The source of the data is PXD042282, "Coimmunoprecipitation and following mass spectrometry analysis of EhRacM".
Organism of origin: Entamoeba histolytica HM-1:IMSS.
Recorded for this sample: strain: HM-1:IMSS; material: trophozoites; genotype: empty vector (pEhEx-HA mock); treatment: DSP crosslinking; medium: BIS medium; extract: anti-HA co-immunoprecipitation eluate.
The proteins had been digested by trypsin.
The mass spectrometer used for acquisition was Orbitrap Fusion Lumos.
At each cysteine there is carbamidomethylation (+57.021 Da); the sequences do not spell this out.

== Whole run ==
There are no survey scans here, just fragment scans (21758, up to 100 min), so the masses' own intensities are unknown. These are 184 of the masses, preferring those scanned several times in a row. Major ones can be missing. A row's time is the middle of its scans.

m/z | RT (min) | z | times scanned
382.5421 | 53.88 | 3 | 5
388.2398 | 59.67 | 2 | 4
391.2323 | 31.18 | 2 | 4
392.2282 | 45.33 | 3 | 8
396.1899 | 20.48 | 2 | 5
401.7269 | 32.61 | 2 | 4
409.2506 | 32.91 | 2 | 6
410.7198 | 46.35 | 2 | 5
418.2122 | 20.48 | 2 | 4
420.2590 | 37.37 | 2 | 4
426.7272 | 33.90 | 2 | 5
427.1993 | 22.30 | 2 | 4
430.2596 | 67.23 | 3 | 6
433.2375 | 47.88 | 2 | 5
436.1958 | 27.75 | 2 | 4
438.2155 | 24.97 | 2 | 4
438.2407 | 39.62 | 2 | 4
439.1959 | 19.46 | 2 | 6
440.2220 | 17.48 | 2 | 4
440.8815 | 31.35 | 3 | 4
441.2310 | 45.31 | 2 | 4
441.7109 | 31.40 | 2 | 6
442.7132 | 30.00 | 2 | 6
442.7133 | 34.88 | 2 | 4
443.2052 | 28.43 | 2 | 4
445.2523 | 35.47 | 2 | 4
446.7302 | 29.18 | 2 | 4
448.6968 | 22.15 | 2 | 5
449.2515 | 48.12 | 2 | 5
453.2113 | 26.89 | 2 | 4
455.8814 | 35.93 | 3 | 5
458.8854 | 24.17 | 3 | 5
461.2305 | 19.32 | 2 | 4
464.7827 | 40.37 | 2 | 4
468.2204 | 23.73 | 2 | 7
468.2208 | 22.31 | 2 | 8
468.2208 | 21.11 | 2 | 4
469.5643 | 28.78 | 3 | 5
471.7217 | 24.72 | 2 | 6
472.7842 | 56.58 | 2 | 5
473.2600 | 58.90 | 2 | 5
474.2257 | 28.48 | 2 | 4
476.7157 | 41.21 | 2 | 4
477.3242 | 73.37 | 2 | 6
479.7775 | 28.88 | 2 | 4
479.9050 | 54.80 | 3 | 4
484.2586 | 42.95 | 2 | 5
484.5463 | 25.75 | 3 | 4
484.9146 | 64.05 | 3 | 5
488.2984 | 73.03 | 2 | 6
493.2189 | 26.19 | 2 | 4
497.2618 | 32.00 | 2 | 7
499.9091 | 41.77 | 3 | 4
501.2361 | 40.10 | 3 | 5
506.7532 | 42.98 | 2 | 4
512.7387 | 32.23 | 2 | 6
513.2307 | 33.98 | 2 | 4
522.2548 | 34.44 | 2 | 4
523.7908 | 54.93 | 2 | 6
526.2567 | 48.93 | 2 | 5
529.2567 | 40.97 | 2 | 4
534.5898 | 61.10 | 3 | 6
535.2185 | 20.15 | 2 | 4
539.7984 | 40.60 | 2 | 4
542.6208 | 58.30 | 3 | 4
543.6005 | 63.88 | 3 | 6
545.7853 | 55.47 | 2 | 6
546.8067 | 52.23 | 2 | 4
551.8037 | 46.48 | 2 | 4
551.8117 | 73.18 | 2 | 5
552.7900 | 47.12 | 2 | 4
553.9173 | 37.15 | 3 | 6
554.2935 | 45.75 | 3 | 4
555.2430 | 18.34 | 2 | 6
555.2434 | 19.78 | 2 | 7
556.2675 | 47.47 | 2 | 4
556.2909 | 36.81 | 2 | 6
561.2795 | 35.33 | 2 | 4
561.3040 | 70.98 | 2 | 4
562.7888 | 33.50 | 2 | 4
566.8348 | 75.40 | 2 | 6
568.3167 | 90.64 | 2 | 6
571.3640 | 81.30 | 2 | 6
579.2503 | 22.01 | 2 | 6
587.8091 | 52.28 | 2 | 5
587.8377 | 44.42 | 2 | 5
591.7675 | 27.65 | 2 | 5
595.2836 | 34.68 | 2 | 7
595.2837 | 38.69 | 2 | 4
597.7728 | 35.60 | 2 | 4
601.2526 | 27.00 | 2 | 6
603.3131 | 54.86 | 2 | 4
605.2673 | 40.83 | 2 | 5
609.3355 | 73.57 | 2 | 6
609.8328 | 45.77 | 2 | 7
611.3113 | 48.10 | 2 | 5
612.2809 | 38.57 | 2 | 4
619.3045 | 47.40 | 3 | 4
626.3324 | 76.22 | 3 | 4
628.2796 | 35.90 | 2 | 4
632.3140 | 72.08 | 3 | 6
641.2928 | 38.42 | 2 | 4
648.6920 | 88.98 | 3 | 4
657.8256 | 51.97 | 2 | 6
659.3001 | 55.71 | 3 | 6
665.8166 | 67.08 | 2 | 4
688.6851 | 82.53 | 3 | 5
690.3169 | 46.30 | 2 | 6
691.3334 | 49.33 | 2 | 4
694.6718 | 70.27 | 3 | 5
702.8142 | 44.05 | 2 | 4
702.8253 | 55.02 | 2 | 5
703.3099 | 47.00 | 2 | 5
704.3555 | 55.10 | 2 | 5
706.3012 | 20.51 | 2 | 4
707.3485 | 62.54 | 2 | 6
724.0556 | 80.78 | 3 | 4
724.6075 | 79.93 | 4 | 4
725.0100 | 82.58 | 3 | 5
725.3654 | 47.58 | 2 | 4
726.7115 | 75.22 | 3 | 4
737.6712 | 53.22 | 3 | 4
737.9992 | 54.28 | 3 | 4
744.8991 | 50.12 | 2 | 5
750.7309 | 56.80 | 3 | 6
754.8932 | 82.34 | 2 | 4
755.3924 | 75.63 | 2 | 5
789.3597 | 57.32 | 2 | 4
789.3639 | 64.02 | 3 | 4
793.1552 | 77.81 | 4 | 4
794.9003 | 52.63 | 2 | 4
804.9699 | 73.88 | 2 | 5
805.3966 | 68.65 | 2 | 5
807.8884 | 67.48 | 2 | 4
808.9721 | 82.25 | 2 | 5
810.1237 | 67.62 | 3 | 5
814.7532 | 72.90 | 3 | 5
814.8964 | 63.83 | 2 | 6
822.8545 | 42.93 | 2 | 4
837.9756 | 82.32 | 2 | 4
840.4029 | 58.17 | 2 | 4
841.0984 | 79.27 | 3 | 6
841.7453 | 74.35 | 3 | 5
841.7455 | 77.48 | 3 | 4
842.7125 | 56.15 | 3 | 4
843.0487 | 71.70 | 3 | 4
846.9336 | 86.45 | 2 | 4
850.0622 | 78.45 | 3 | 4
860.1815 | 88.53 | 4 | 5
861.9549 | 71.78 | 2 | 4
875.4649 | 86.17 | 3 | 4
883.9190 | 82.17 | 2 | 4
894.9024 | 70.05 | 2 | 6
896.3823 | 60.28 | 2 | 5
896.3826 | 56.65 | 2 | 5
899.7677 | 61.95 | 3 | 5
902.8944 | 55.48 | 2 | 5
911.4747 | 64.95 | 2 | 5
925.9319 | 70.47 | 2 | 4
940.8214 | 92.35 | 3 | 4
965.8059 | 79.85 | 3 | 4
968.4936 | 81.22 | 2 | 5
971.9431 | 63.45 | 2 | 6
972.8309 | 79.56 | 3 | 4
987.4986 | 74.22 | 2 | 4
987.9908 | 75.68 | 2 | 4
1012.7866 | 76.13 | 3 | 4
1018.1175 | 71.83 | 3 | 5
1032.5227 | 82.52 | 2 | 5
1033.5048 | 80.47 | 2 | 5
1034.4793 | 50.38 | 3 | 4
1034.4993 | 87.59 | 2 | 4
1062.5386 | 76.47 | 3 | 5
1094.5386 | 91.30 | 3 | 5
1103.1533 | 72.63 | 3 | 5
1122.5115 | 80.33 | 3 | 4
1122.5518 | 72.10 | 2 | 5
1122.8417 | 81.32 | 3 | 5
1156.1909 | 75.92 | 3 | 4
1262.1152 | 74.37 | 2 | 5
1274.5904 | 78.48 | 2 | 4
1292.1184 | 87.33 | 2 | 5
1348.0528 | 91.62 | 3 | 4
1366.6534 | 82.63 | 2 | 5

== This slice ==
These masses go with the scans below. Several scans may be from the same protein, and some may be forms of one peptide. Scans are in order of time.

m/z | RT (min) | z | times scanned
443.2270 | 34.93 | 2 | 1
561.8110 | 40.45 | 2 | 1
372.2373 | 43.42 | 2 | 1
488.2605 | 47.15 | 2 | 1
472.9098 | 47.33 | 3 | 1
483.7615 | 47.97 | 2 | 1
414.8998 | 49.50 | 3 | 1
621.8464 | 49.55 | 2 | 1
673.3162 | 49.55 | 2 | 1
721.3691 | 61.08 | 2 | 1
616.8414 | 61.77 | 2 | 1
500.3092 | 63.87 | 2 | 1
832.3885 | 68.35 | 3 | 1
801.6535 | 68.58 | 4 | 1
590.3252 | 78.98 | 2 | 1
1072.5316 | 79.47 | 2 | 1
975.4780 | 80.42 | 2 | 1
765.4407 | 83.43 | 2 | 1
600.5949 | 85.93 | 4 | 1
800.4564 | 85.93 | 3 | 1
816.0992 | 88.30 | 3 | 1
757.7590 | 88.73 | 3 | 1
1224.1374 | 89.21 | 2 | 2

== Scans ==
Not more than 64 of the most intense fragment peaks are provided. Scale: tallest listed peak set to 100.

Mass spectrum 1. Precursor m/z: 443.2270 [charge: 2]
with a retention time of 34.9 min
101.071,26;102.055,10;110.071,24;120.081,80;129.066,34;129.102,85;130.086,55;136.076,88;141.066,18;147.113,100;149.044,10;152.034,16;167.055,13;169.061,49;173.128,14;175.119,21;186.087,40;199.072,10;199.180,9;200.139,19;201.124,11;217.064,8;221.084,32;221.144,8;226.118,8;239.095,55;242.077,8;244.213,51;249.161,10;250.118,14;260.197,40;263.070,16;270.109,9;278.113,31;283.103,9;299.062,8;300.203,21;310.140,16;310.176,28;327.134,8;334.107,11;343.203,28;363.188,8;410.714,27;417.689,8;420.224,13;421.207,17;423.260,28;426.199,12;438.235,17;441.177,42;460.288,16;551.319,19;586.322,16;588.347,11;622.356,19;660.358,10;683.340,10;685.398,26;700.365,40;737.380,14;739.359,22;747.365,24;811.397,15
Fragment matches: Q immonium = 101.071; y1-H2O = 129.102; y1-NH3 = 130.086; Y immonium = 136.076; y1 = 147.113; b2-NH3 = 169.061; b2 = 186.087; y2 = 260.197; b3-NH3 = 283.103; y3 = 423.260; internal-NYY = 441.177; y4 = 586.322; y5-NH3 = 683.340; y5 = 700.365; y6-NH3 = 811.397
Candidates, best first:
1. GQNYYIK, probability 0.95
Source protein: Uncharacterized protein (EHI_040440, C4M2H3)
Further peaks fit a co-eluting peptide: M(ox)DAIQYK [z=2] - b2 = 263.070; y2 = 310.176; b3 = 334.107; y3 = 438.235; y4 = 551.319; y5 = 622.356; y6 = 737.380

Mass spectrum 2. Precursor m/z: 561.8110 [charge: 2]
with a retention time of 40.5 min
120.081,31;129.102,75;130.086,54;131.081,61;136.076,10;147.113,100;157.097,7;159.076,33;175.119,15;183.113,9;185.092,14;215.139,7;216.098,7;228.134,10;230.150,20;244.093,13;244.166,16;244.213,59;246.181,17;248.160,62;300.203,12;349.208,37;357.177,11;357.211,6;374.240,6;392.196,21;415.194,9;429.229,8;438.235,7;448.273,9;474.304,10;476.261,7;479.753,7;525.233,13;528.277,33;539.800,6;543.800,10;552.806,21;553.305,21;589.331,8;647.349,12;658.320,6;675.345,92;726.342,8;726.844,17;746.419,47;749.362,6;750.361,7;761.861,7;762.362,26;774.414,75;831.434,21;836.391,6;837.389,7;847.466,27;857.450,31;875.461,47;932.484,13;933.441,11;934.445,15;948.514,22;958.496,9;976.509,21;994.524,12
Fragment matches: F immonium = 120.081; y1-H2O = 129.102; y1-NH3 = 130.086; y1 = 147.113; y2-H2O = 230.150; y2 = 248.160; y3 = 349.208; b3 = 415.194; b7-H2O²⁺ = 429.229; b7²⁺ = 438.235; y4 = 448.273; b8-H2O²⁺ = 479.753; b4 = 528.277; p-H2O²⁺ = 552.806; p-H2O²⁺ 13C = 553.305; a5 = 647.349; b5-NH3 = 658.320; b5 = 675.345; a6 = 746.419; b6 = 774.414; a7 = 847.466; b7-H2O = 857.450; b7 = 875.461; a8 = 948.514; b8-H2O = 958.496; b8 = 976.509
Candidates, best first:
1. REELFVTTK, probability 0.99
Source protein: Aldose reductase, putative (EHI_029620, C4M7W2)

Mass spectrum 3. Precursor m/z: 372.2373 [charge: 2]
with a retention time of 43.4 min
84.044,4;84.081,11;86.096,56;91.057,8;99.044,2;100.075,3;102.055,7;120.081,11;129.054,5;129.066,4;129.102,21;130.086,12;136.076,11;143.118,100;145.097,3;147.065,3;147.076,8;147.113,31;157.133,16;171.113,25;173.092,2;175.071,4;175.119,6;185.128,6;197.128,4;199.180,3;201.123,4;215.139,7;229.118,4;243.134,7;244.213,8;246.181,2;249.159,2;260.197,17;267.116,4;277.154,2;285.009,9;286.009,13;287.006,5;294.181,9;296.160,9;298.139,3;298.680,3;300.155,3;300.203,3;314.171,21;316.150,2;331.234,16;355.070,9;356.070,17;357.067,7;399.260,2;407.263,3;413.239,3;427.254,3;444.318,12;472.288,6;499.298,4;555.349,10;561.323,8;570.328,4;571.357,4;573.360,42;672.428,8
Fragment matches: E-H2O immonium = 84.044; K-NH3 immonium = 84.081; L/I immonium = 86.096; E immonium = 102.055; y1-H2O = 129.102; y1-NH3 = 130.086; a2 = 143.118; y1 = 147.113; internal-IA-CO = 157.133; b2 = 171.113; internal-IA = 185.128; internal-VE-CO = 201.123; internal-EI-CO = 215.139; internal-VE = 229.118; internal-EI = 243.134; y2 = 260.197; internal-EIA-H2O = 296.160; b3 = 300.155; internal-EIA = 314.171; y3 = 331.234; b4 = 413.239; internal-EIAI = 427.254; y4 = 444.318; y5-H2O = 555.349; y5 = 573.360; y6 = 672.428
Candidates, best first:
1. AVEIAIK, probability 0.99
Source protein: Aldose reductase, putative (EHI_029620, C4M7W2)

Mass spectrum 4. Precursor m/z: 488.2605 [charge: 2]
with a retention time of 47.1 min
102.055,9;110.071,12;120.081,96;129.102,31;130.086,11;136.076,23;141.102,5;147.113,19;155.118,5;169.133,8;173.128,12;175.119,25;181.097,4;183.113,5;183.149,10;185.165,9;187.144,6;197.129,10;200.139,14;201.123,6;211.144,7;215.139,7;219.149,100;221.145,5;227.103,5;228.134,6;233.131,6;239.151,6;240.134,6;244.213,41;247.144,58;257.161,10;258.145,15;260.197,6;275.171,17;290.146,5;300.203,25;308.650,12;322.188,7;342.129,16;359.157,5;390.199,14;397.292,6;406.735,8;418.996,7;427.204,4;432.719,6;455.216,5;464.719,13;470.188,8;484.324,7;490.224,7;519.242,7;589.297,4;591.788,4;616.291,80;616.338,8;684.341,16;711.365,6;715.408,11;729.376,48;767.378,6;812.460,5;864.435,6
Fragment matches: E immonium = 102.055; F immonium = 120.081; y1-H2O = 129.102; y1-NH3 = 130.086; y1 = 147.113; internal-LP-CO = 183.149; internal-LP = 211.144; a2 = 219.149; internal-PE = 227.103; b2 = 247.144; y2-H2O = 257.161; y2-NH3 = 258.145; y2 = 275.171; y5²⁺ = 308.650; internal-PED = 342.129; y3 = 390.199; internal-LPED = 455.216; internal-PEDQ = 470.188; y4 = 519.242; y5 = 616.291; y6-H2O = 711.365; y6 = 729.376
Candidates, best first:
1. FVLPEDQK, probability 0.99
Source protein: Uncharacterized protein (EHI_040440, C4M2H3)

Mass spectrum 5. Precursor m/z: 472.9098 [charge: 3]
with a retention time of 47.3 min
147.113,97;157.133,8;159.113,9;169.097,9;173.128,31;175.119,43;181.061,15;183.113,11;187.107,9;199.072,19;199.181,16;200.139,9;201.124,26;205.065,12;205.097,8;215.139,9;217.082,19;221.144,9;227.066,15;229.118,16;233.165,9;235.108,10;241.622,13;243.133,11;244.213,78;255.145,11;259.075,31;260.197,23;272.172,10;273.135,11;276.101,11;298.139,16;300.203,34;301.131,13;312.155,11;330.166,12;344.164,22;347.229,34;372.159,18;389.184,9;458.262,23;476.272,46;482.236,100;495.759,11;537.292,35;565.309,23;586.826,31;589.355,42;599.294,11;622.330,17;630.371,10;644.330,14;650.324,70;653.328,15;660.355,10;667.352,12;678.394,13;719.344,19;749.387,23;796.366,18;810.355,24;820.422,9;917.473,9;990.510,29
Fragment matches: y1 = 147.113; internal-PA = 169.097; internal-SL-CO = 173.128; internal-SL-H2O = 183.113; internal-SL = 201.124; internal-LE-CO = 215.139; a2 = 217.082; b2-H2O = 227.066; b4-H2O²⁺ = 241.622; internal-LE = 243.133; y2 = 260.197; internal-LES-H2O = 312.155; internal-LES = 330.166; y3 = 347.229; y4-H2O = 458.262; y4 = 476.272; b4-H2O = 482.236; y9²⁺ = 537.292; y10²⁺ = 586.826; y5 = 589.355; b6-H2O = 650.324; y6 = 749.387; b7-H2O = 810.355; y7 = 820.422; y8 = 917.473
Candidates, best first:
1. EDVRPACLESLK, probability 0.99
Source protein: Aldose reductase, putative (EHI_029620, C4M7W2)

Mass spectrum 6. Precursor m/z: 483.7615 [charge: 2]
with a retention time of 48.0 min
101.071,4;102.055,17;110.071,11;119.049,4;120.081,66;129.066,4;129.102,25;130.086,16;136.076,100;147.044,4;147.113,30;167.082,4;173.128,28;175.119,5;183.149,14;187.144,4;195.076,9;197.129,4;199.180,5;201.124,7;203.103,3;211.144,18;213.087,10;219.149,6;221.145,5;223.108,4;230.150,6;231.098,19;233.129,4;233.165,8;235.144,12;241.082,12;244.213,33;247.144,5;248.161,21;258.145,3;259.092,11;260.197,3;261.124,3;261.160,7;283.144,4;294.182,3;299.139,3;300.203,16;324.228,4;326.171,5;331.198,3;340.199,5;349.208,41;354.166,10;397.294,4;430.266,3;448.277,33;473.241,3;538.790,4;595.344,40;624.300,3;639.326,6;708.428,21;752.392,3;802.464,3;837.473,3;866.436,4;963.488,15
Against scan 2, the neutral mass is about 156.10 Da lighter. The peaks in common include scan 2's y1, y2, y3 and y4. Moved by the same mass: scan 2's b3 to 259.092 (b2 here).
Fragment matches: a1 = 102.055; F immonium = 120.081; y1-H2O = 129.102; y1-NH3 = 130.086; y1 = 147.113; internal-VT-CO = 173.128; internal-VT = 201.124; internal-TT = 203.103; internal-FV-CO = 219.149; y2-H2O = 230.150; a2 = 231.098; internal-LF-CO = 233.165; b2-H2O = 241.082; internal-FV = 247.144; y2 = 248.161; b2 = 259.092; internal-LF = 261.160; y3-H2O = 331.198; y3 = 349.208; b3-H2O = 354.166; y4-H2O = 430.266; y4 = 448.277; y5 = 595.344; y6 = 708.428; y7 = 837.473
Candidates, best first:
1. EELFVTTK, probability 0.99
Source protein: Aldose reductase, putative (EHI_029620, C4M7W2)

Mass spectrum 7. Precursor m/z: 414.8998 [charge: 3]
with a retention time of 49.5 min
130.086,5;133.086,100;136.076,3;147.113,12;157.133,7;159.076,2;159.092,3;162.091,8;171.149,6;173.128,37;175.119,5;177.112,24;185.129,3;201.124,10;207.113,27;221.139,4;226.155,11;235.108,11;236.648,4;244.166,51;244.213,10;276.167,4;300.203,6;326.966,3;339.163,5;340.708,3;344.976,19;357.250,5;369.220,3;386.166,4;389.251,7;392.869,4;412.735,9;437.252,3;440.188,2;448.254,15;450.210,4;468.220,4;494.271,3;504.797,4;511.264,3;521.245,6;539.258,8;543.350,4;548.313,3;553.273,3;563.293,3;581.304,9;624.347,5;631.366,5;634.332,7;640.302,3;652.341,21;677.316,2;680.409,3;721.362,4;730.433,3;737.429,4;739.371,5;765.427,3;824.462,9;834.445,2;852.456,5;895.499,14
Fragment matches: y1-NH3 = 130.086; y1 = 147.113; a2 = 207.113; y2-H2O = 226.155; b2 = 235.108; y2 = 244.166; y6²⁺ = 340.708; y3 = 357.250; y7²⁺ = 369.220; y8²⁺ = 412.735; internal-HSVI = 437.252; y9²⁺ = 448.254; y10²⁺ = 504.797; y5 = 543.350; y11²⁺ = 548.313; y6 = 680.409; y7 = 737.429; y8 = 824.462; y9 = 895.499
Candidates, best first:
1. FSIASGHSVIPK, probability 0.99
Source protein: Aldose reductase, putative (EHI_029620, C4M7W2)

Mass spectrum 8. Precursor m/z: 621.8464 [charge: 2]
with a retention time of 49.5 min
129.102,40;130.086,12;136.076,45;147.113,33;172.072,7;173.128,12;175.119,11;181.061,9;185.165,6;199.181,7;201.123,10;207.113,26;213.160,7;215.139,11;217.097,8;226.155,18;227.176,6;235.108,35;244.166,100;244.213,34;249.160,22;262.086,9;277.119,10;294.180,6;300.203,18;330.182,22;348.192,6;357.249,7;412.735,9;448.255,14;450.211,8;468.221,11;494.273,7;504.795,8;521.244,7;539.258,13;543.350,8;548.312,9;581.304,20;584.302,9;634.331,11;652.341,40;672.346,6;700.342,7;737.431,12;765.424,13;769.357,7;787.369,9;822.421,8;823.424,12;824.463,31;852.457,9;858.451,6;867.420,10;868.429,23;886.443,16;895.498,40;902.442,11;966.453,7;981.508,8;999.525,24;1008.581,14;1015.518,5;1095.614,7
Same neutral mass as scan 7, at another charge and at about the same time. The peaks in common include that scan's y5, y7, y8, y8²⁺, y9, y9²⁺, y10²⁺ and y11²⁺.
Fragment matches: y1-H2O = 129.102; y1-NH3 = 130.086; y1 = 147.113; internal-SI-CO = 173.128; internal-VI-CO = 185.165; internal-SI = 201.123; a2 = 207.113; internal-VI = 213.160; b2-H2O = 217.097; y2-H2O = 226.155; b2 = 235.108; y2 = 244.166; b3-H2O = 330.182; b3 = 348.192; y3 = 357.249; y8²⁺ = 412.735; y9²⁺ = 448.255; y10²⁺ = 504.795; y5 = 543.350; y11²⁺ = 548.312; a7 = 672.346; b7 = 700.342; y7 = 737.431; b8-H2O = 769.357; b8 = 787.369; y8 = 824.463; a9 = 858.451; b9-H2O = 868.429; b9 = 886.443; y9 = 895.498; b10-H2O = 981.508; b10 = 999.525; y10 = 1008.581; y11 = 1095.614
Candidates, best first:
1. FSIASGHSVIPK, probability 0.99
Source protein: Aldose reductase, putative (EHI_029620, C4M7W2)

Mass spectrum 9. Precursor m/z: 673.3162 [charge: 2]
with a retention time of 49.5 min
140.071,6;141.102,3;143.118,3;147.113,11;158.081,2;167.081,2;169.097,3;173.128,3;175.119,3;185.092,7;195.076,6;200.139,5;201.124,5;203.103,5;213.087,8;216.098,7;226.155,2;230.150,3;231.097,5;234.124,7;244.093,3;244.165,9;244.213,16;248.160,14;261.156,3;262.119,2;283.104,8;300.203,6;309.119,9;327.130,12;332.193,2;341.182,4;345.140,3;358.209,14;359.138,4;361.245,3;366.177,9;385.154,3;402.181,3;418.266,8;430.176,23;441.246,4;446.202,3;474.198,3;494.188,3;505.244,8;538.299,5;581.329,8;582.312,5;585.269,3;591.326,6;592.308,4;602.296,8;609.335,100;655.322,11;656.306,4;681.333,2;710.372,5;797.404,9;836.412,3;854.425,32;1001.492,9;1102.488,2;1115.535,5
Fragment matches: y1 = 147.113; a2 = 203.103; b2-H2O = 213.087; y2-H2O = 230.150; b2 = 231.097; y2 = 248.160; b3-H2O = 327.130; b3 = 345.140; y3 = 361.245; y4 = 418.266; b4-H2O = 474.198; y5 = 581.329; y6 = 710.372; y7 = 797.404; y8-H2O = 836.412; y8 = 854.425; y9 = 1001.492; y10 = 1115.535
Candidates, best first:
1. ETNFGSEYGITK, probability 0.99
Source protein: Uncharacterized protein (EHI_040440, C4M2H3)

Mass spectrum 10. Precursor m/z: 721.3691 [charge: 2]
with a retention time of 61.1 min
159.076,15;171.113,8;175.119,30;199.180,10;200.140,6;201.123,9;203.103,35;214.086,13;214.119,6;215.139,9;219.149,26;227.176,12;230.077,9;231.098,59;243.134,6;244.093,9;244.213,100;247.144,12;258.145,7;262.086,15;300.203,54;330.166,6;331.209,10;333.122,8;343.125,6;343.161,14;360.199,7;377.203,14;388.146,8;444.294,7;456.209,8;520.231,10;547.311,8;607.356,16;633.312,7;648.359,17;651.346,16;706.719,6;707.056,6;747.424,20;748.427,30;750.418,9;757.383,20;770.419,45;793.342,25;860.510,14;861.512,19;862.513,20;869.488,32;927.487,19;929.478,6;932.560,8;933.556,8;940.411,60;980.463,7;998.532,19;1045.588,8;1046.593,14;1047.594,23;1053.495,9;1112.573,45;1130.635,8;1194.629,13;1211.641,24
Fragment matches: y1 = 175.119; a2 = 203.103; b2 = 231.098; b3 = 330.166; y3 = 331.209; internal-EVN = 343.161; y6-NH3²⁺ = 377.203; y4 = 444.294; y5 = 607.356; y6 = 770.419; y7 = 869.488; y8 = 998.532; y9 = 1112.573; y10 = 1211.641
Candidates, best first:
1. TEVNEVYYIGVR, probability 0.99
Source protein: Uncharacterized protein (EHI_040440, C4M2H3)
Further peaks fit a co-eluting peptide: VFM(ox)NAIVTGITEK [z=2] - b2 = 247.144; y5 = 547.311; y6 = 648.359; y7 = 747.424; y8 = 860.510; y10 = 1045.588

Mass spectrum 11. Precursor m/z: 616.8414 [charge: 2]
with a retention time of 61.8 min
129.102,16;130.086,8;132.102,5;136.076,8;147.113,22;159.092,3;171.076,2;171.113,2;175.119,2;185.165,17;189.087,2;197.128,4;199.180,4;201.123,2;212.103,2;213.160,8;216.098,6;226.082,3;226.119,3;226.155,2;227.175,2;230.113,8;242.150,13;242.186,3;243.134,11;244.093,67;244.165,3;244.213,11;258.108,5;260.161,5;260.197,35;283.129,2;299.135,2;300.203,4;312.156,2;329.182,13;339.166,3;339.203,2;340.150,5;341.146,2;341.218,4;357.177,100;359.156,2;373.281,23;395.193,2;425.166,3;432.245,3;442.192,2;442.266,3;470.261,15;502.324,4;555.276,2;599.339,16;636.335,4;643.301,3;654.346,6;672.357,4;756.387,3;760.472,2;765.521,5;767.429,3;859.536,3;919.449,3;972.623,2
Fragment matches: y1 = 132.102; a2 = 185.165; b2 = 213.160; y2-H2O = 242.150; y2-NH3 = 243.134; y2 = 260.161; b3 = 341.218; a4 = 442.266; b4 = 470.261; b6-H2O = 654.346; b6 = 672.357; b7-H2O = 767.429
Candidates, best first:
1. VIQETTLSTQL, probability 0.90
Source protein: Proteasome regulatory subunit, putative (EHI_182600, C4LV41)
Further peaks fit a co-eluting peptide: EREDLIYITDVAPTSK [z=3] - y1 = 147.113; y4 = 432.245; b5 = 643.301; b6 = 756.387; b7 = 919.449

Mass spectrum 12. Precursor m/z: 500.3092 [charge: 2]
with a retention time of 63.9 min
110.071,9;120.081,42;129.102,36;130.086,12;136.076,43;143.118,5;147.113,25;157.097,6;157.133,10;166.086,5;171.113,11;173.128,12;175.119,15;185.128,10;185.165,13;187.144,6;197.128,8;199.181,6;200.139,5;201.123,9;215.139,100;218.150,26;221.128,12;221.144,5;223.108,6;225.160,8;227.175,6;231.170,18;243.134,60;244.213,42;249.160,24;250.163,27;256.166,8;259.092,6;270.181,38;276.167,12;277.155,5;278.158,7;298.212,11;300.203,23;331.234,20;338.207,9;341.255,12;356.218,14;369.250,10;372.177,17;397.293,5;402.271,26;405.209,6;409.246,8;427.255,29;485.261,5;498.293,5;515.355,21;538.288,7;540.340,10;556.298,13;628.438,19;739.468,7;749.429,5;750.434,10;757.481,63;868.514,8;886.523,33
Fragment matches: y1-H2O = 129.102; y1-NH3 = 130.086; y1 = 147.113; internal-LA-CO = 157.133; internal-LA = 185.128; internal-LL-CO = 199.181; y2-H2O = 200.139; y2-NH3 = 201.123; a2 = 215.139; y2 = 218.150; internal-LL = 227.175; b2 = 243.134; internal-AIA = 256.166; internal-EE = 259.092; internal-LLA = 298.212; y3 = 331.234; internal-ELL-H2O = 338.207; internal-ELL = 356.218; internal-LAIA = 369.250; b3 = 372.177; y4 = 402.271; internal-ELLA = 427.255; b4 = 485.261; y5 = 515.355; y6 = 628.438; y7-H2O = 739.468; y7 = 757.481; y8-H2O = 868.514; y8 = 886.523
Candidates, best first:
1. LEELLAIAK, probability 0.99
Source protein: Aldose reductase, putative (EHI_029620, C4M7W2)

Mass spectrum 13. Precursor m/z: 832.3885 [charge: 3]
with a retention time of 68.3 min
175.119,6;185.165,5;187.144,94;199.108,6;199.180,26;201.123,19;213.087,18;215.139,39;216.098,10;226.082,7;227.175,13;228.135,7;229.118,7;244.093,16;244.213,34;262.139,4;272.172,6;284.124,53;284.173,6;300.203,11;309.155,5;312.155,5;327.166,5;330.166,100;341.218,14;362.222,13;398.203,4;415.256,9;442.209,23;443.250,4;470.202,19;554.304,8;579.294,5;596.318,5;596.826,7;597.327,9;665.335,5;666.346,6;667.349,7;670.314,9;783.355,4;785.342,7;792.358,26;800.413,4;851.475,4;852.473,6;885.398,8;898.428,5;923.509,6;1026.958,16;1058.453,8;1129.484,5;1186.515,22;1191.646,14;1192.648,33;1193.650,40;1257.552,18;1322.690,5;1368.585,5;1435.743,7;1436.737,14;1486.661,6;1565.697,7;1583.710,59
Fragment matches: a2 = 187.144; internal-PT = 199.108; internal-ID-CO = 201.123; internal-PD = 213.087; b2 = 215.139; internal-ID = 229.118; internal-PDA = 284.124; y2 = 284.173; internal-PTQ-H2O = 309.155; b3-H2O = 312.155; internal-PTQ = 327.166; b3 = 330.166; internal-PTQA = 398.203; a4 = 415.256; b4 = 443.250; internal-PDAW = 470.202; y5 = 670.314; y14-H2O²⁺ = 783.355; y6 = 785.342; y14²⁺ = 792.358; y15²⁺ = 885.398; y7 = 898.428; y18²⁺ = 1026.958; y8 = 1058.453; y9 = 1129.484; y10 = 1186.515; y11 = 1257.552; y12-NH3 = 1368.585; y13 = 1486.661; y14-H2O = 1565.697; y14 = 1583.710
Candidates, best first:
1. TIDIPDAWPTQAGACLDEQEHK, probability 0.99
Source protein: Uncharacterized protein (EHI_040440, C4M2H3)

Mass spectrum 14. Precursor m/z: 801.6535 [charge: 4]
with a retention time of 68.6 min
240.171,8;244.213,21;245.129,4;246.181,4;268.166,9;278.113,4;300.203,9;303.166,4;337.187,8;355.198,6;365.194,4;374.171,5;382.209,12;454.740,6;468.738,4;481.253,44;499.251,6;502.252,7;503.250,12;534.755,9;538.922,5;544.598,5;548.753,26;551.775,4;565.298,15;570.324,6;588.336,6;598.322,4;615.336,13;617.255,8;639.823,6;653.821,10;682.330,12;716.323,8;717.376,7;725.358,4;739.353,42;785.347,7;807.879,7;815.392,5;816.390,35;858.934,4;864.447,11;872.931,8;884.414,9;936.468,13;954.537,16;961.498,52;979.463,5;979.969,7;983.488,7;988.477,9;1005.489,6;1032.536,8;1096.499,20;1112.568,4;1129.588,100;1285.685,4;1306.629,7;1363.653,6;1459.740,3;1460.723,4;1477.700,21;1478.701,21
Fragment matches: internal-PF = 245.129; y2 = 246.181; internal-PLG = 268.166; internal-PGIS = 355.198; b3 = 365.194; internal-PFE = 374.171; internal-PLGN = 382.209; b8²⁺ = 468.738; y8²⁺ = 481.253; internal-PGISSG = 499.251; b4 = 502.252; b15³⁺ = 544.598; b9²⁺ = 548.753; y10²⁺ = 565.298; y5-H2O = 570.324; y5 = 588.336; b5 = 615.336; internal-PFENE = 617.255; b11²⁺ = 653.821; b12²⁺ = 682.330; internal-PFENEV = 716.323; y6 = 717.376; b13²⁺ = 739.353; b15-NH3²⁺ = 807.879; b15²⁺ = 816.390; y7 = 864.447; b16²⁺ = 872.931; b8 = 936.468; y8 = 961.498; b19-H2O²⁺ = 979.463; b19-NH3²⁺ = 979.969; b19²⁺ = 988.477; y9 = 1032.536; b9 = 1096.499; y10-NH3 = 1112.568; y10 = 1129.588; y12 = 1285.685; b11 = 1306.629; b12 = 1363.653; y14 = 1459.740; b13 = 1477.700; b13 13C = 1478.701
Candidates, best first:
1. HNIHITGYCPLGNPGISSGVPAPFENEVVK, probability 0.99
Source protein: Aldose reductase, putative (EHI_029620, C4M7W2)

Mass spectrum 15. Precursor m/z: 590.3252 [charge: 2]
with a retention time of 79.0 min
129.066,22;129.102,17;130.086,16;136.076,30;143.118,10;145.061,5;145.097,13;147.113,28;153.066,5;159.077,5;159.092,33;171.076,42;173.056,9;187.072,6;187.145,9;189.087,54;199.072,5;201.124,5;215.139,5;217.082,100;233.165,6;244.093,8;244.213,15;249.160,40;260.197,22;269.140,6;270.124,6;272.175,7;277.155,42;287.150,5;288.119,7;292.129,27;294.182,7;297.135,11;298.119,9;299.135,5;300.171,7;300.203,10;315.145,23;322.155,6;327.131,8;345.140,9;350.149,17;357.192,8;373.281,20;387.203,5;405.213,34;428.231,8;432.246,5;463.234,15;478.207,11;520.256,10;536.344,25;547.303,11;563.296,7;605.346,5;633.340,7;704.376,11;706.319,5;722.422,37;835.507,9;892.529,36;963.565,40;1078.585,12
Fragment matches: internal-AG = 129.066; y1-H2O = 129.102; y1-NH3 = 130.086; Y immonium = 136.076; y1 = 147.113; internal-DA-CO = 159.077; W immonium = 159.092; internal-DA = 187.072; a2 = 189.087; b2-H2O = 199.072; b2 = 217.082; internal-DAG = 244.093; internal-YL-CO = 249.160; y2 = 260.197; internal-LW-CO = 272.175; internal-YL = 277.155; b3 = 288.119; internal-LW = 300.171; internal-WY-CO = 322.155; b4-H2O = 327.131; b4 = 345.140; internal-WY = 350.149; internal-GLW = 357.192; y3 = 373.281; internal-AGLW = 428.231; internal-LWY = 463.234; internal-GLWY = 520.256; y4 = 536.344; y5 = 722.422; y6 = 835.507; y7 = 892.529; y8 = 963.565; y9 = 1078.585
Candidates, best first:
1. TDAGLWYLLK, probability 0.99
Source protein: Uncharacterized protein (EHI_040440, C4M2H3)

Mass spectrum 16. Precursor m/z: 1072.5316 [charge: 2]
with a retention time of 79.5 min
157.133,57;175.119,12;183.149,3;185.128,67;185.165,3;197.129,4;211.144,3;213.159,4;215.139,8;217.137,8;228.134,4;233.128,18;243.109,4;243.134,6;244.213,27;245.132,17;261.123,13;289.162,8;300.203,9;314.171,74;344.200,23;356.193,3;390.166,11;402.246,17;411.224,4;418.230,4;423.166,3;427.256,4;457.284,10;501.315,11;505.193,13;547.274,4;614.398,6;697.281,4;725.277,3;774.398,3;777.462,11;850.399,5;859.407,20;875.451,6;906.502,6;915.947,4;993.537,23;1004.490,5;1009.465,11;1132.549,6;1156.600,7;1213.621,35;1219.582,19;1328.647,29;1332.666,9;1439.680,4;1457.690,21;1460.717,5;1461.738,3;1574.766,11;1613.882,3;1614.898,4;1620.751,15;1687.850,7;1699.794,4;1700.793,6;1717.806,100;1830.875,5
Fragment matches: a2 = 157.133; y1 = 175.119; internal-LP-CO = 183.149; b2 = 185.128; internal-LV-CO = 185.165; internal-LP = 211.144; internal-LV = 213.159; internal-IE-CO = 215.139; internal-LN = 228.134; internal-PY-CO = 233.128; internal-IE = 243.134; internal-PY = 261.123; y2 = 289.162; b3 = 314.171; internal-PYE = 390.166; y3 = 402.246; b4 = 427.256; y4 = 501.315; internal-PYED = 505.193; y5 = 614.398; internal-PYEDGY = 725.277; y6 = 777.462; y14-H2O²⁺ = 850.399; y14²⁺ = 859.407; y7 = 906.502; y15²⁺ = 915.947; y8 = 993.537; y9 = 1156.600; y10 = 1213.621; y11 = 1328.647; y12-H2O = 1439.680; y12 = 1457.690; y13 = 1620.751; y14-H2O = 1699.794; y14-NH3 = 1700.793; y14 = 1717.806; y15 = 1830.875
Candidates, best first:
1. AIELPYEDGYSEYLVLNR, probability 0.99
Source protein: Uncharacterized protein (EHI_040440, C4M2H3)
Further peaks fit a co-eluting peptide: MLVILNQLSQETNLEEAAK [z=2] - b2 = 245.132; b3 = 344.200; y4 = 418.230; b4 = 457.284; y5 = 547.274; y7 = 774.398; y8 = 875.451; y9 = 1004.490; y10 = 1132.549; y11 = 1219.582; y12 = 1332.666; y13 = 1460.717; y14 = 1574.766; y15 = 1687.850

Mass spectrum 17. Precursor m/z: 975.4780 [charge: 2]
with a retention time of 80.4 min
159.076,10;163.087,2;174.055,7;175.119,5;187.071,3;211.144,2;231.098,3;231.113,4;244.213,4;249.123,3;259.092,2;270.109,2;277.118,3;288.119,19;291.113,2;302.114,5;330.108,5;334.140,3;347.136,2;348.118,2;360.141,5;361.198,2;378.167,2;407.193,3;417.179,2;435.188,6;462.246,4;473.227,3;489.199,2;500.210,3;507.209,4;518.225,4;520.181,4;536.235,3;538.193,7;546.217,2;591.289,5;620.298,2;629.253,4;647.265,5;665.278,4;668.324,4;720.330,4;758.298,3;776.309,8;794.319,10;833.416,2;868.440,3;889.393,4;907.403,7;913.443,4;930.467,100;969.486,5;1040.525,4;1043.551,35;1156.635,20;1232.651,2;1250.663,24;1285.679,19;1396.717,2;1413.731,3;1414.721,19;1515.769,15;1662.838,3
Fragment matches: b2 = 159.076; y1 = 175.119; internal-GE = 187.071; internal-IP = 211.144; internal-TE = 231.098; internal-FT-H2O = 231.113; internal-FT = 249.123; internal-EE = 259.092; b3-H2O = 270.109; internal-EF = 277.118; b3 = 288.119; internal-GEF = 334.140; internal-TEE = 360.141; y2 = 361.198; internal-EFT = 378.167; a4 = 407.193; b4-H2O = 417.179; b4 = 435.188; y3 = 462.246; internal-TEEI = 473.227; internal-EFTE = 507.209; b5-H2O = 518.225; b5 = 536.235; internal-EETW = 546.217; y4 = 591.289; b6-H2O = 647.265; b6 = 665.278; y5 = 720.330; b7-H2O = 776.309; b7 = 794.319; y6 = 833.416; b8-H2O = 889.393; b8 = 907.403; y7-NH3 = 913.443; y7 = 930.467; y8 = 1043.551; y9 = 1156.635; y10 = 1285.679; y11-H2O = 1396.717; y11 = 1414.721; y12 = 1515.769; y13 = 1662.838
Candidates, best first:
1. TGEFTEEIIPIEETWR, probability 0.50
2. TGEFTEEILPIEETWR, probability 0.50
Source protein: Aldose reductase, putative (EHI_029620, C4M7W2)

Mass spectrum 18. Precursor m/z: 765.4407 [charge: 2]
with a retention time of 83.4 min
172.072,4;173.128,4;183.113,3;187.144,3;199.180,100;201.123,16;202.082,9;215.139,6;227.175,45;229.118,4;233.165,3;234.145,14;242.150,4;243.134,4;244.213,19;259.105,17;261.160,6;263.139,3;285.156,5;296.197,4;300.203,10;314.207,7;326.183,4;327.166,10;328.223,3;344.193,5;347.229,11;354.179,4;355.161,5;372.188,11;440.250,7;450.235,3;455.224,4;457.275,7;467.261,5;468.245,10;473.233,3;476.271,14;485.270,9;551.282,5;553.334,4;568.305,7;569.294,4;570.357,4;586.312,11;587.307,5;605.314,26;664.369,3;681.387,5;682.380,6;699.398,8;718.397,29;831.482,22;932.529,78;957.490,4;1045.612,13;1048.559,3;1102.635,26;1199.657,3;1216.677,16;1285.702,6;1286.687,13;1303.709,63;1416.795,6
Fragment matches: internal-NG = 172.072; internal-LS-CO = 173.128; internal-LS-H2O = 183.113; internal-IT-CO = 187.144; a2 = 199.180; internal-LS = 201.123; internal-SN = 202.082; internal-IT = 215.139; b2 = 227.175; y2 = 234.145; internal-IE = 243.134; internal-SNG = 259.105; internal-NGI = 285.156; b3-H2O = 296.197; b3 = 314.207; internal-ITL = 328.223; y3 = 347.229; internal-LSNG = 372.188; a5 = 457.275; b5-H2O = 467.261; b5-NH3 = 468.245; y4 = 476.271; b5 = 485.270; y5-H2O = 587.307; y5 = 605.314; b7-H2O = 681.387; b7-NH3 = 682.380; b7 = 699.398; y6 = 718.397; y7 = 831.482; y8 = 932.529; y9 = 1045.612; y10 = 1102.635; y11-NH3 = 1199.657; y11 = 1216.677; y12-H2O = 1285.702; y12-NH3 = 1286.687; y12 = 1303.709; y13 = 1416.795
Candidates, best first:
1. ILSNGITLIEELSK, probability 0.99
Source protein: Proteasome regulatory subunit, putative (EHI_182600, C4LV41)

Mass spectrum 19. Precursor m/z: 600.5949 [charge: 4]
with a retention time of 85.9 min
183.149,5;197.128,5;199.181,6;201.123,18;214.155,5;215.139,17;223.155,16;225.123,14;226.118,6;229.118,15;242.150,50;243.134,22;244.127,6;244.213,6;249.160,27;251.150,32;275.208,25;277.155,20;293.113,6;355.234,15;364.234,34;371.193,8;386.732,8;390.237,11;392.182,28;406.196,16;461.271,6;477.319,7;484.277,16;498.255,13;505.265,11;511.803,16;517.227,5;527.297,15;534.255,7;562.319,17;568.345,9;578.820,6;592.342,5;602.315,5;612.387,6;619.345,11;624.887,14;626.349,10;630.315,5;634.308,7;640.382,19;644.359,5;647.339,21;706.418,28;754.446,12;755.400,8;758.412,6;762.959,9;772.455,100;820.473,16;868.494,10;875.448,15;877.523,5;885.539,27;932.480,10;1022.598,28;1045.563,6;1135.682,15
Fragment matches: internal-LT-H2O = 197.128; internal-LD-CO = 201.123; a2 = 214.155; internal-LT = 215.139; internal-IH-CO = 223.155; b2-NH3 = 225.123; internal-LD = 229.118; b2 = 242.150; internal-LE = 243.134; internal-DK = 244.127; internal-YL-CO = 249.160; internal-IH = 251.150; y2 = 275.208; internal-YL = 277.155; internal-EY = 293.113; b3 = 355.234; internal-IIH = 364.234; internal-QLE = 371.193; y7²⁺ = 386.732; y3 = 390.237; internal-YLD = 392.182; internal-LEY = 406.196; y4 = 461.271; internal-IIHI = 477.319; b4 = 484.277; internal-PLTAD = 498.255; internal-YLDL = 505.265; y9²⁺ = 511.803; internal-YIIH = 527.297; internal-QLEY = 534.255; y5 = 562.319; y10²⁺ = 568.345; a5 = 619.345; y11²⁺ = 624.887; internal-PLTADK = 626.349; b5-NH3 = 630.315; b5 = 647.339; y12²⁺ = 706.418; y7-H2O = 754.446; y13²⁺ = 762.959; y7 = 772.455; y14²⁺ = 820.473; y15-NH3²⁺ = 868.494; b7 = 875.448; y8 = 885.539; y9 = 1022.598; y10 = 1135.682
Candidates, best first:
1. LQLEYLDLYIIHIPLTADKK, probability 0.99
Source protein: Aldose reductase, putative (EHI_029620, C4M7W2)

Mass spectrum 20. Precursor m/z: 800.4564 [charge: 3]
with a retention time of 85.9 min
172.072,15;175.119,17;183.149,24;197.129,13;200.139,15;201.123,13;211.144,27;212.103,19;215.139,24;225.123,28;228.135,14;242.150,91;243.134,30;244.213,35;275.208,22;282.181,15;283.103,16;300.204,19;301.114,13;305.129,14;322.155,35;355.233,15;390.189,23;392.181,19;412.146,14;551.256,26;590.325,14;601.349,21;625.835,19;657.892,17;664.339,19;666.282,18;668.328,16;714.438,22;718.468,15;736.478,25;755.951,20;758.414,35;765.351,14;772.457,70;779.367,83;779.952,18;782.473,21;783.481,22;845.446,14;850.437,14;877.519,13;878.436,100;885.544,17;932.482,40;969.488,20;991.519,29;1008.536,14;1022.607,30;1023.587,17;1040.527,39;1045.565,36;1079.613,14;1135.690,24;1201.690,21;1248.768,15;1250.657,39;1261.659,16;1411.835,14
Same neutral mass as scan 19, at another charge and at about the same time. Recurring here: scan 19's b2, b3, y2, y7, y8, y9 and y10.
Fragment matches: b2-NH3 = 225.123; b2 = 242.150; y2 = 275.208; b3 = 355.233; internal-YLD = 392.181; y7 = 772.457; y8 = 885.544; y9 = 1022.607; y18²⁺ = 1079.613; y10 = 1135.690; y11 = 1248.768; y12 = 1411.835
Candidates, best first:
1. LQLEYLDLYIIHIPLTADKK, probability 0.90
Source protein: Aldose reductase, putative (EHI_029620, C4M7W2)

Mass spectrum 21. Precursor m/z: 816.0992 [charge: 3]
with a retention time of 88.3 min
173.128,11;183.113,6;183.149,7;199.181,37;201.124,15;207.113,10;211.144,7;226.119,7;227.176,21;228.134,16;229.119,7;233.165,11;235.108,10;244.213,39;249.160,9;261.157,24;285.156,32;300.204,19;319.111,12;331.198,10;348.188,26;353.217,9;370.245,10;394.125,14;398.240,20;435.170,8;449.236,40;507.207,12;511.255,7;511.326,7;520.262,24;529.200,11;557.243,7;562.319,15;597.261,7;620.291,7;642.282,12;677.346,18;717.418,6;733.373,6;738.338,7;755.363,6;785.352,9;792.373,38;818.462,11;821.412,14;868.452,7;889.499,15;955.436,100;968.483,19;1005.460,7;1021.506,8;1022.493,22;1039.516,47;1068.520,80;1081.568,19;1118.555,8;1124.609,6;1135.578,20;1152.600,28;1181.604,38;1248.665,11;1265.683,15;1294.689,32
Fragment matches: internal-II-CO = 199.181; internal-ID-CO = 201.124; internal-II = 227.176; b2 = 228.134; internal-ID = 229.119; y2 = 261.157; b3 = 285.156; y3 = 348.188; a4 = 370.245; internal-YDD = 394.125; b4 = 398.240; y4 = 449.236; internal-LYDD = 507.207; b5 = 511.326; y5 = 562.319; y6 = 677.346; y7 = 792.373; b8 = 868.452; y8 = 955.436; y17²⁺ = 968.483; b10-H2O = 1021.506; b10-NH3 = 1022.493; b10 = 1039.516; y9 = 1068.520; y19²⁺ = 1081.568; a11 = 1124.609; b11-NH3 = 1135.578; b11 = 1152.600; y10 = 1181.604; b12-NH3 = 1248.665; b12 = 1265.683; y11 = 1294.689
Candidates, best first:
1. INGIIDQNNGILILYDDITSNK, probability 0.99
Source protein: Proteasome regulatory subunit, putative (EHI_182600, C4LV41)

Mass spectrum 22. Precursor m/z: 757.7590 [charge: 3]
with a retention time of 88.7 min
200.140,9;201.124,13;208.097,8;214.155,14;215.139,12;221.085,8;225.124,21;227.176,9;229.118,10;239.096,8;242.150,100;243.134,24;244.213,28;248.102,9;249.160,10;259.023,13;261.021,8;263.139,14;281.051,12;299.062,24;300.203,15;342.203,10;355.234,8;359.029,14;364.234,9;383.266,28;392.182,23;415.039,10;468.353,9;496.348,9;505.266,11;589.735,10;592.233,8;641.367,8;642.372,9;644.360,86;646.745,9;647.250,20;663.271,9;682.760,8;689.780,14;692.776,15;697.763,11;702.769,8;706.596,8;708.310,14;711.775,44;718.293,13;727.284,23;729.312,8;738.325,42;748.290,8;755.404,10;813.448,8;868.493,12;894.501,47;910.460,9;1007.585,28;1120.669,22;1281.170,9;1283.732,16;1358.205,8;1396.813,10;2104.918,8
Compared with scan 20, this peptide measures about 128.09 Da lighter. Shared peaks include that scan's b2 and b3. Shifted by that mass: that scan's y7 to 644.360 (y6 here), y9 to 894.501 (y8 here), y10 to 1007.585 (y9 here), y11 to 1120.669 (y10 here), y12 to 1283.732 (y11 here).
Fragment matches: a2 = 214.155; b2-NH3 = 225.124; b2 = 242.150; internal-LDL = 342.203; b3 = 355.234; internal-IIH = 364.234; internal-YLD = 392.182; internal-YLDL = 505.266; y11²⁺ = 642.372; y6 = 644.360; y8 = 894.501; y9 = 1007.585; y10 = 1120.669; y11 = 1283.732; y12 = 1396.813
Candidates, best first:
1. LQLEYLDLYIIHIPLTADK, probability 0.90
Source protein: Aldose reductase, putative (EHI_029620, C4M7W2)

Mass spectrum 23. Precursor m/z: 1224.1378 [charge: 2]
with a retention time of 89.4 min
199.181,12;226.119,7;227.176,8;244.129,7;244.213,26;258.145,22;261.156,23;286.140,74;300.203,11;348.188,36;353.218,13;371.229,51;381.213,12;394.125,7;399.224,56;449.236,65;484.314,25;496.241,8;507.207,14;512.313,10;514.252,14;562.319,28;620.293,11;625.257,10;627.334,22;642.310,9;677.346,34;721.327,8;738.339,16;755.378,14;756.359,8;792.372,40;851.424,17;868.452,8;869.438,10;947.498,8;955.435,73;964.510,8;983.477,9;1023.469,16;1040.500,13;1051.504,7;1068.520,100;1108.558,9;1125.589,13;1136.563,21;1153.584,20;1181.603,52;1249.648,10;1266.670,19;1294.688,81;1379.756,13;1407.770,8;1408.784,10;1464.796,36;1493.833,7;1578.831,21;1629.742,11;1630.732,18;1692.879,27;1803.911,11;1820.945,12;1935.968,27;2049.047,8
Against scan 21, this peptide measures about 0.99 Da heavier. The peaks in common include that scan's y4, y5, y6, y7, y8, y9, y10 and y11. Shifted by that mass: scan 21's b3 to 286.140, b4 to 399.224, b5 to 512.313, b8 to 869.438, b10 to 1040.500.
Fragment matches: internal-II-CO = 199.181; internal-II = 227.176; y2-NH3 = 244.129; a3 = 258.145; y2 = 261.156; b3 = 286.140; y3 = 348.188; a4 = 371.229; b4-H2O = 381.213; internal-YDD = 394.125; b4 = 399.224; y4 = 449.236; a5 = 484.314; internal-LYDD = 507.207; b5 = 512.313; y5 = 562.319; b6 = 627.334; y6 = 677.346; y7 = 792.372; b8-H2O = 851.424; b8 = 869.438; y8 = 955.435; b9 = 983.477; b10-NH3 = 1023.469; b10 = 1040.500; y9 = 1068.520; a11 = 1125.589; b11-NH3 = 1136.563; b11 = 1153.584; y10 = 1181.603; b12-NH3 = 1249.648; b12 = 1266.670; y11 = 1294.688; b13 = 1379.756; y12 = 1407.770; y12 13C = 1408.784; y13 = 1464.796; y14 = 1578.831; y15 = 1692.879; y16-NH3 = 1803.911; y16 = 1820.945; y17 = 1935.968; y18 = 2049.047
Candidates, best first:
1. IN(deam)GIIDQNNGILILYDDITSNK, probability 0.95
Source protein: Proteasome regulatory subunit, putative (EHI_182600, C4LV41)

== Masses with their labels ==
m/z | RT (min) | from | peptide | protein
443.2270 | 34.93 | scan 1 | GQNYYIK | Uncharacterized protein (C4M2H3)
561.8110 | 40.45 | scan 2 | REELFVTTK | Aldose reductase, putative (C4M7W2)
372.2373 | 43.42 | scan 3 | AVEIAIK | Aldose reductase, putative (C4M7W2)
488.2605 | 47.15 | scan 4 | FVLPEDQK | Uncharacterized protein (C4M2H3)
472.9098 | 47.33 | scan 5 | EDVRPACLESLK | Aldose reductase, putative (C4M7W2)
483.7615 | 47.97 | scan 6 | EELFVTTK | Aldose reductase, putative (C4M7W2)
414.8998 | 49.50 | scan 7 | FSIASGHSVIPK | Aldose reductase, putative (C4M7W2)
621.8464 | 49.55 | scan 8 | FSIASGHSVIPK | Aldose reductase, putative (C4M7W2)
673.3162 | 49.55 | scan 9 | ETNFGSEYGITK | Uncharacterized protein (C4M2H3)
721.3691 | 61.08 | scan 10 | TEVNEVYYIGVR | Uncharacterized protein (C4M2H3)
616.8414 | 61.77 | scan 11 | VIQETTLSTQL | Proteasome regulatory subunit, putative (C4LV41)
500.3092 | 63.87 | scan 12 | LEELLAIAK | Aldose reductase, putative (C4M7W2)
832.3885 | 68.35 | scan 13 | TIDIPDAWPTQAGACLDEQEHK | Uncharacterized protein (C4M2H3)
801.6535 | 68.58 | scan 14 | HNIHITGYCPLGNPGISSGVPAPFENEVVK | Aldose reductase, putative (C4M7W2)
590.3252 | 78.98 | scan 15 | TDAGLWYLLK | Uncharacterized protein (C4M2H3)
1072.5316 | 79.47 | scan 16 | AIELPYEDGYSEYLVLNR | Uncharacterized protein (C4M2H3)
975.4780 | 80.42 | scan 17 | TGEFTEEIIPIEETWR (I or L uncertain) | Aldose reductase, putative (C4M7W2)
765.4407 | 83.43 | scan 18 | ILSNGITLIEELSK | Proteasome regulatory subunit, putative (C4LV41)
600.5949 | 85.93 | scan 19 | LQLEYLDLYIIHIPLTADKK | Aldose reductase, putative (C4M7W2)
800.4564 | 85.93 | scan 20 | LQLEYLDLYIIHIPLTADKK | Aldose reductase, putative (C4M7W2)
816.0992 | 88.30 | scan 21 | INGIIDQNNGILILYDDITSNK | Proteasome regulatory subunit, putative (C4LV41)
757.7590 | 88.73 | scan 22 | LQLEYLDLYIIHIPLTADK | Aldose reductase, putative (C4M7W2)
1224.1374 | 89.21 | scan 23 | IN(deam)GIIDQNNGILILYDDITSNK | Proteasome regulatory subunit, putative (C4LV41)

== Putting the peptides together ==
- Scans 1, 4, 9, 10, 13, 15 and 16: 7 peptides of Uncharacterized protein (EHI_040440, C4M2H3). These scans cover residues 262-273, 311-332, 398-404, 462-471, 591-598, 692-709 and 713-724 of its 903 residues.
- Scans 2, 3, 5, 6, 7, 8, 12, 14, 17, 19, 20 and 22: 10 peptides of Aldose reductase, putative (EHI_029620, C4M7W2). These scans cover residues 31-37, 70-78, 87-98, 100-135, 159-167, 193-222 and 239-250 of its 305 residues.
- Scans 11, 18, 21 and 23: 3 peptides of Proteasome regulatory subunit, putative (EHI_182600, C4LV41). These scans cover residues 328-363 and 375-385 of its 385 residues.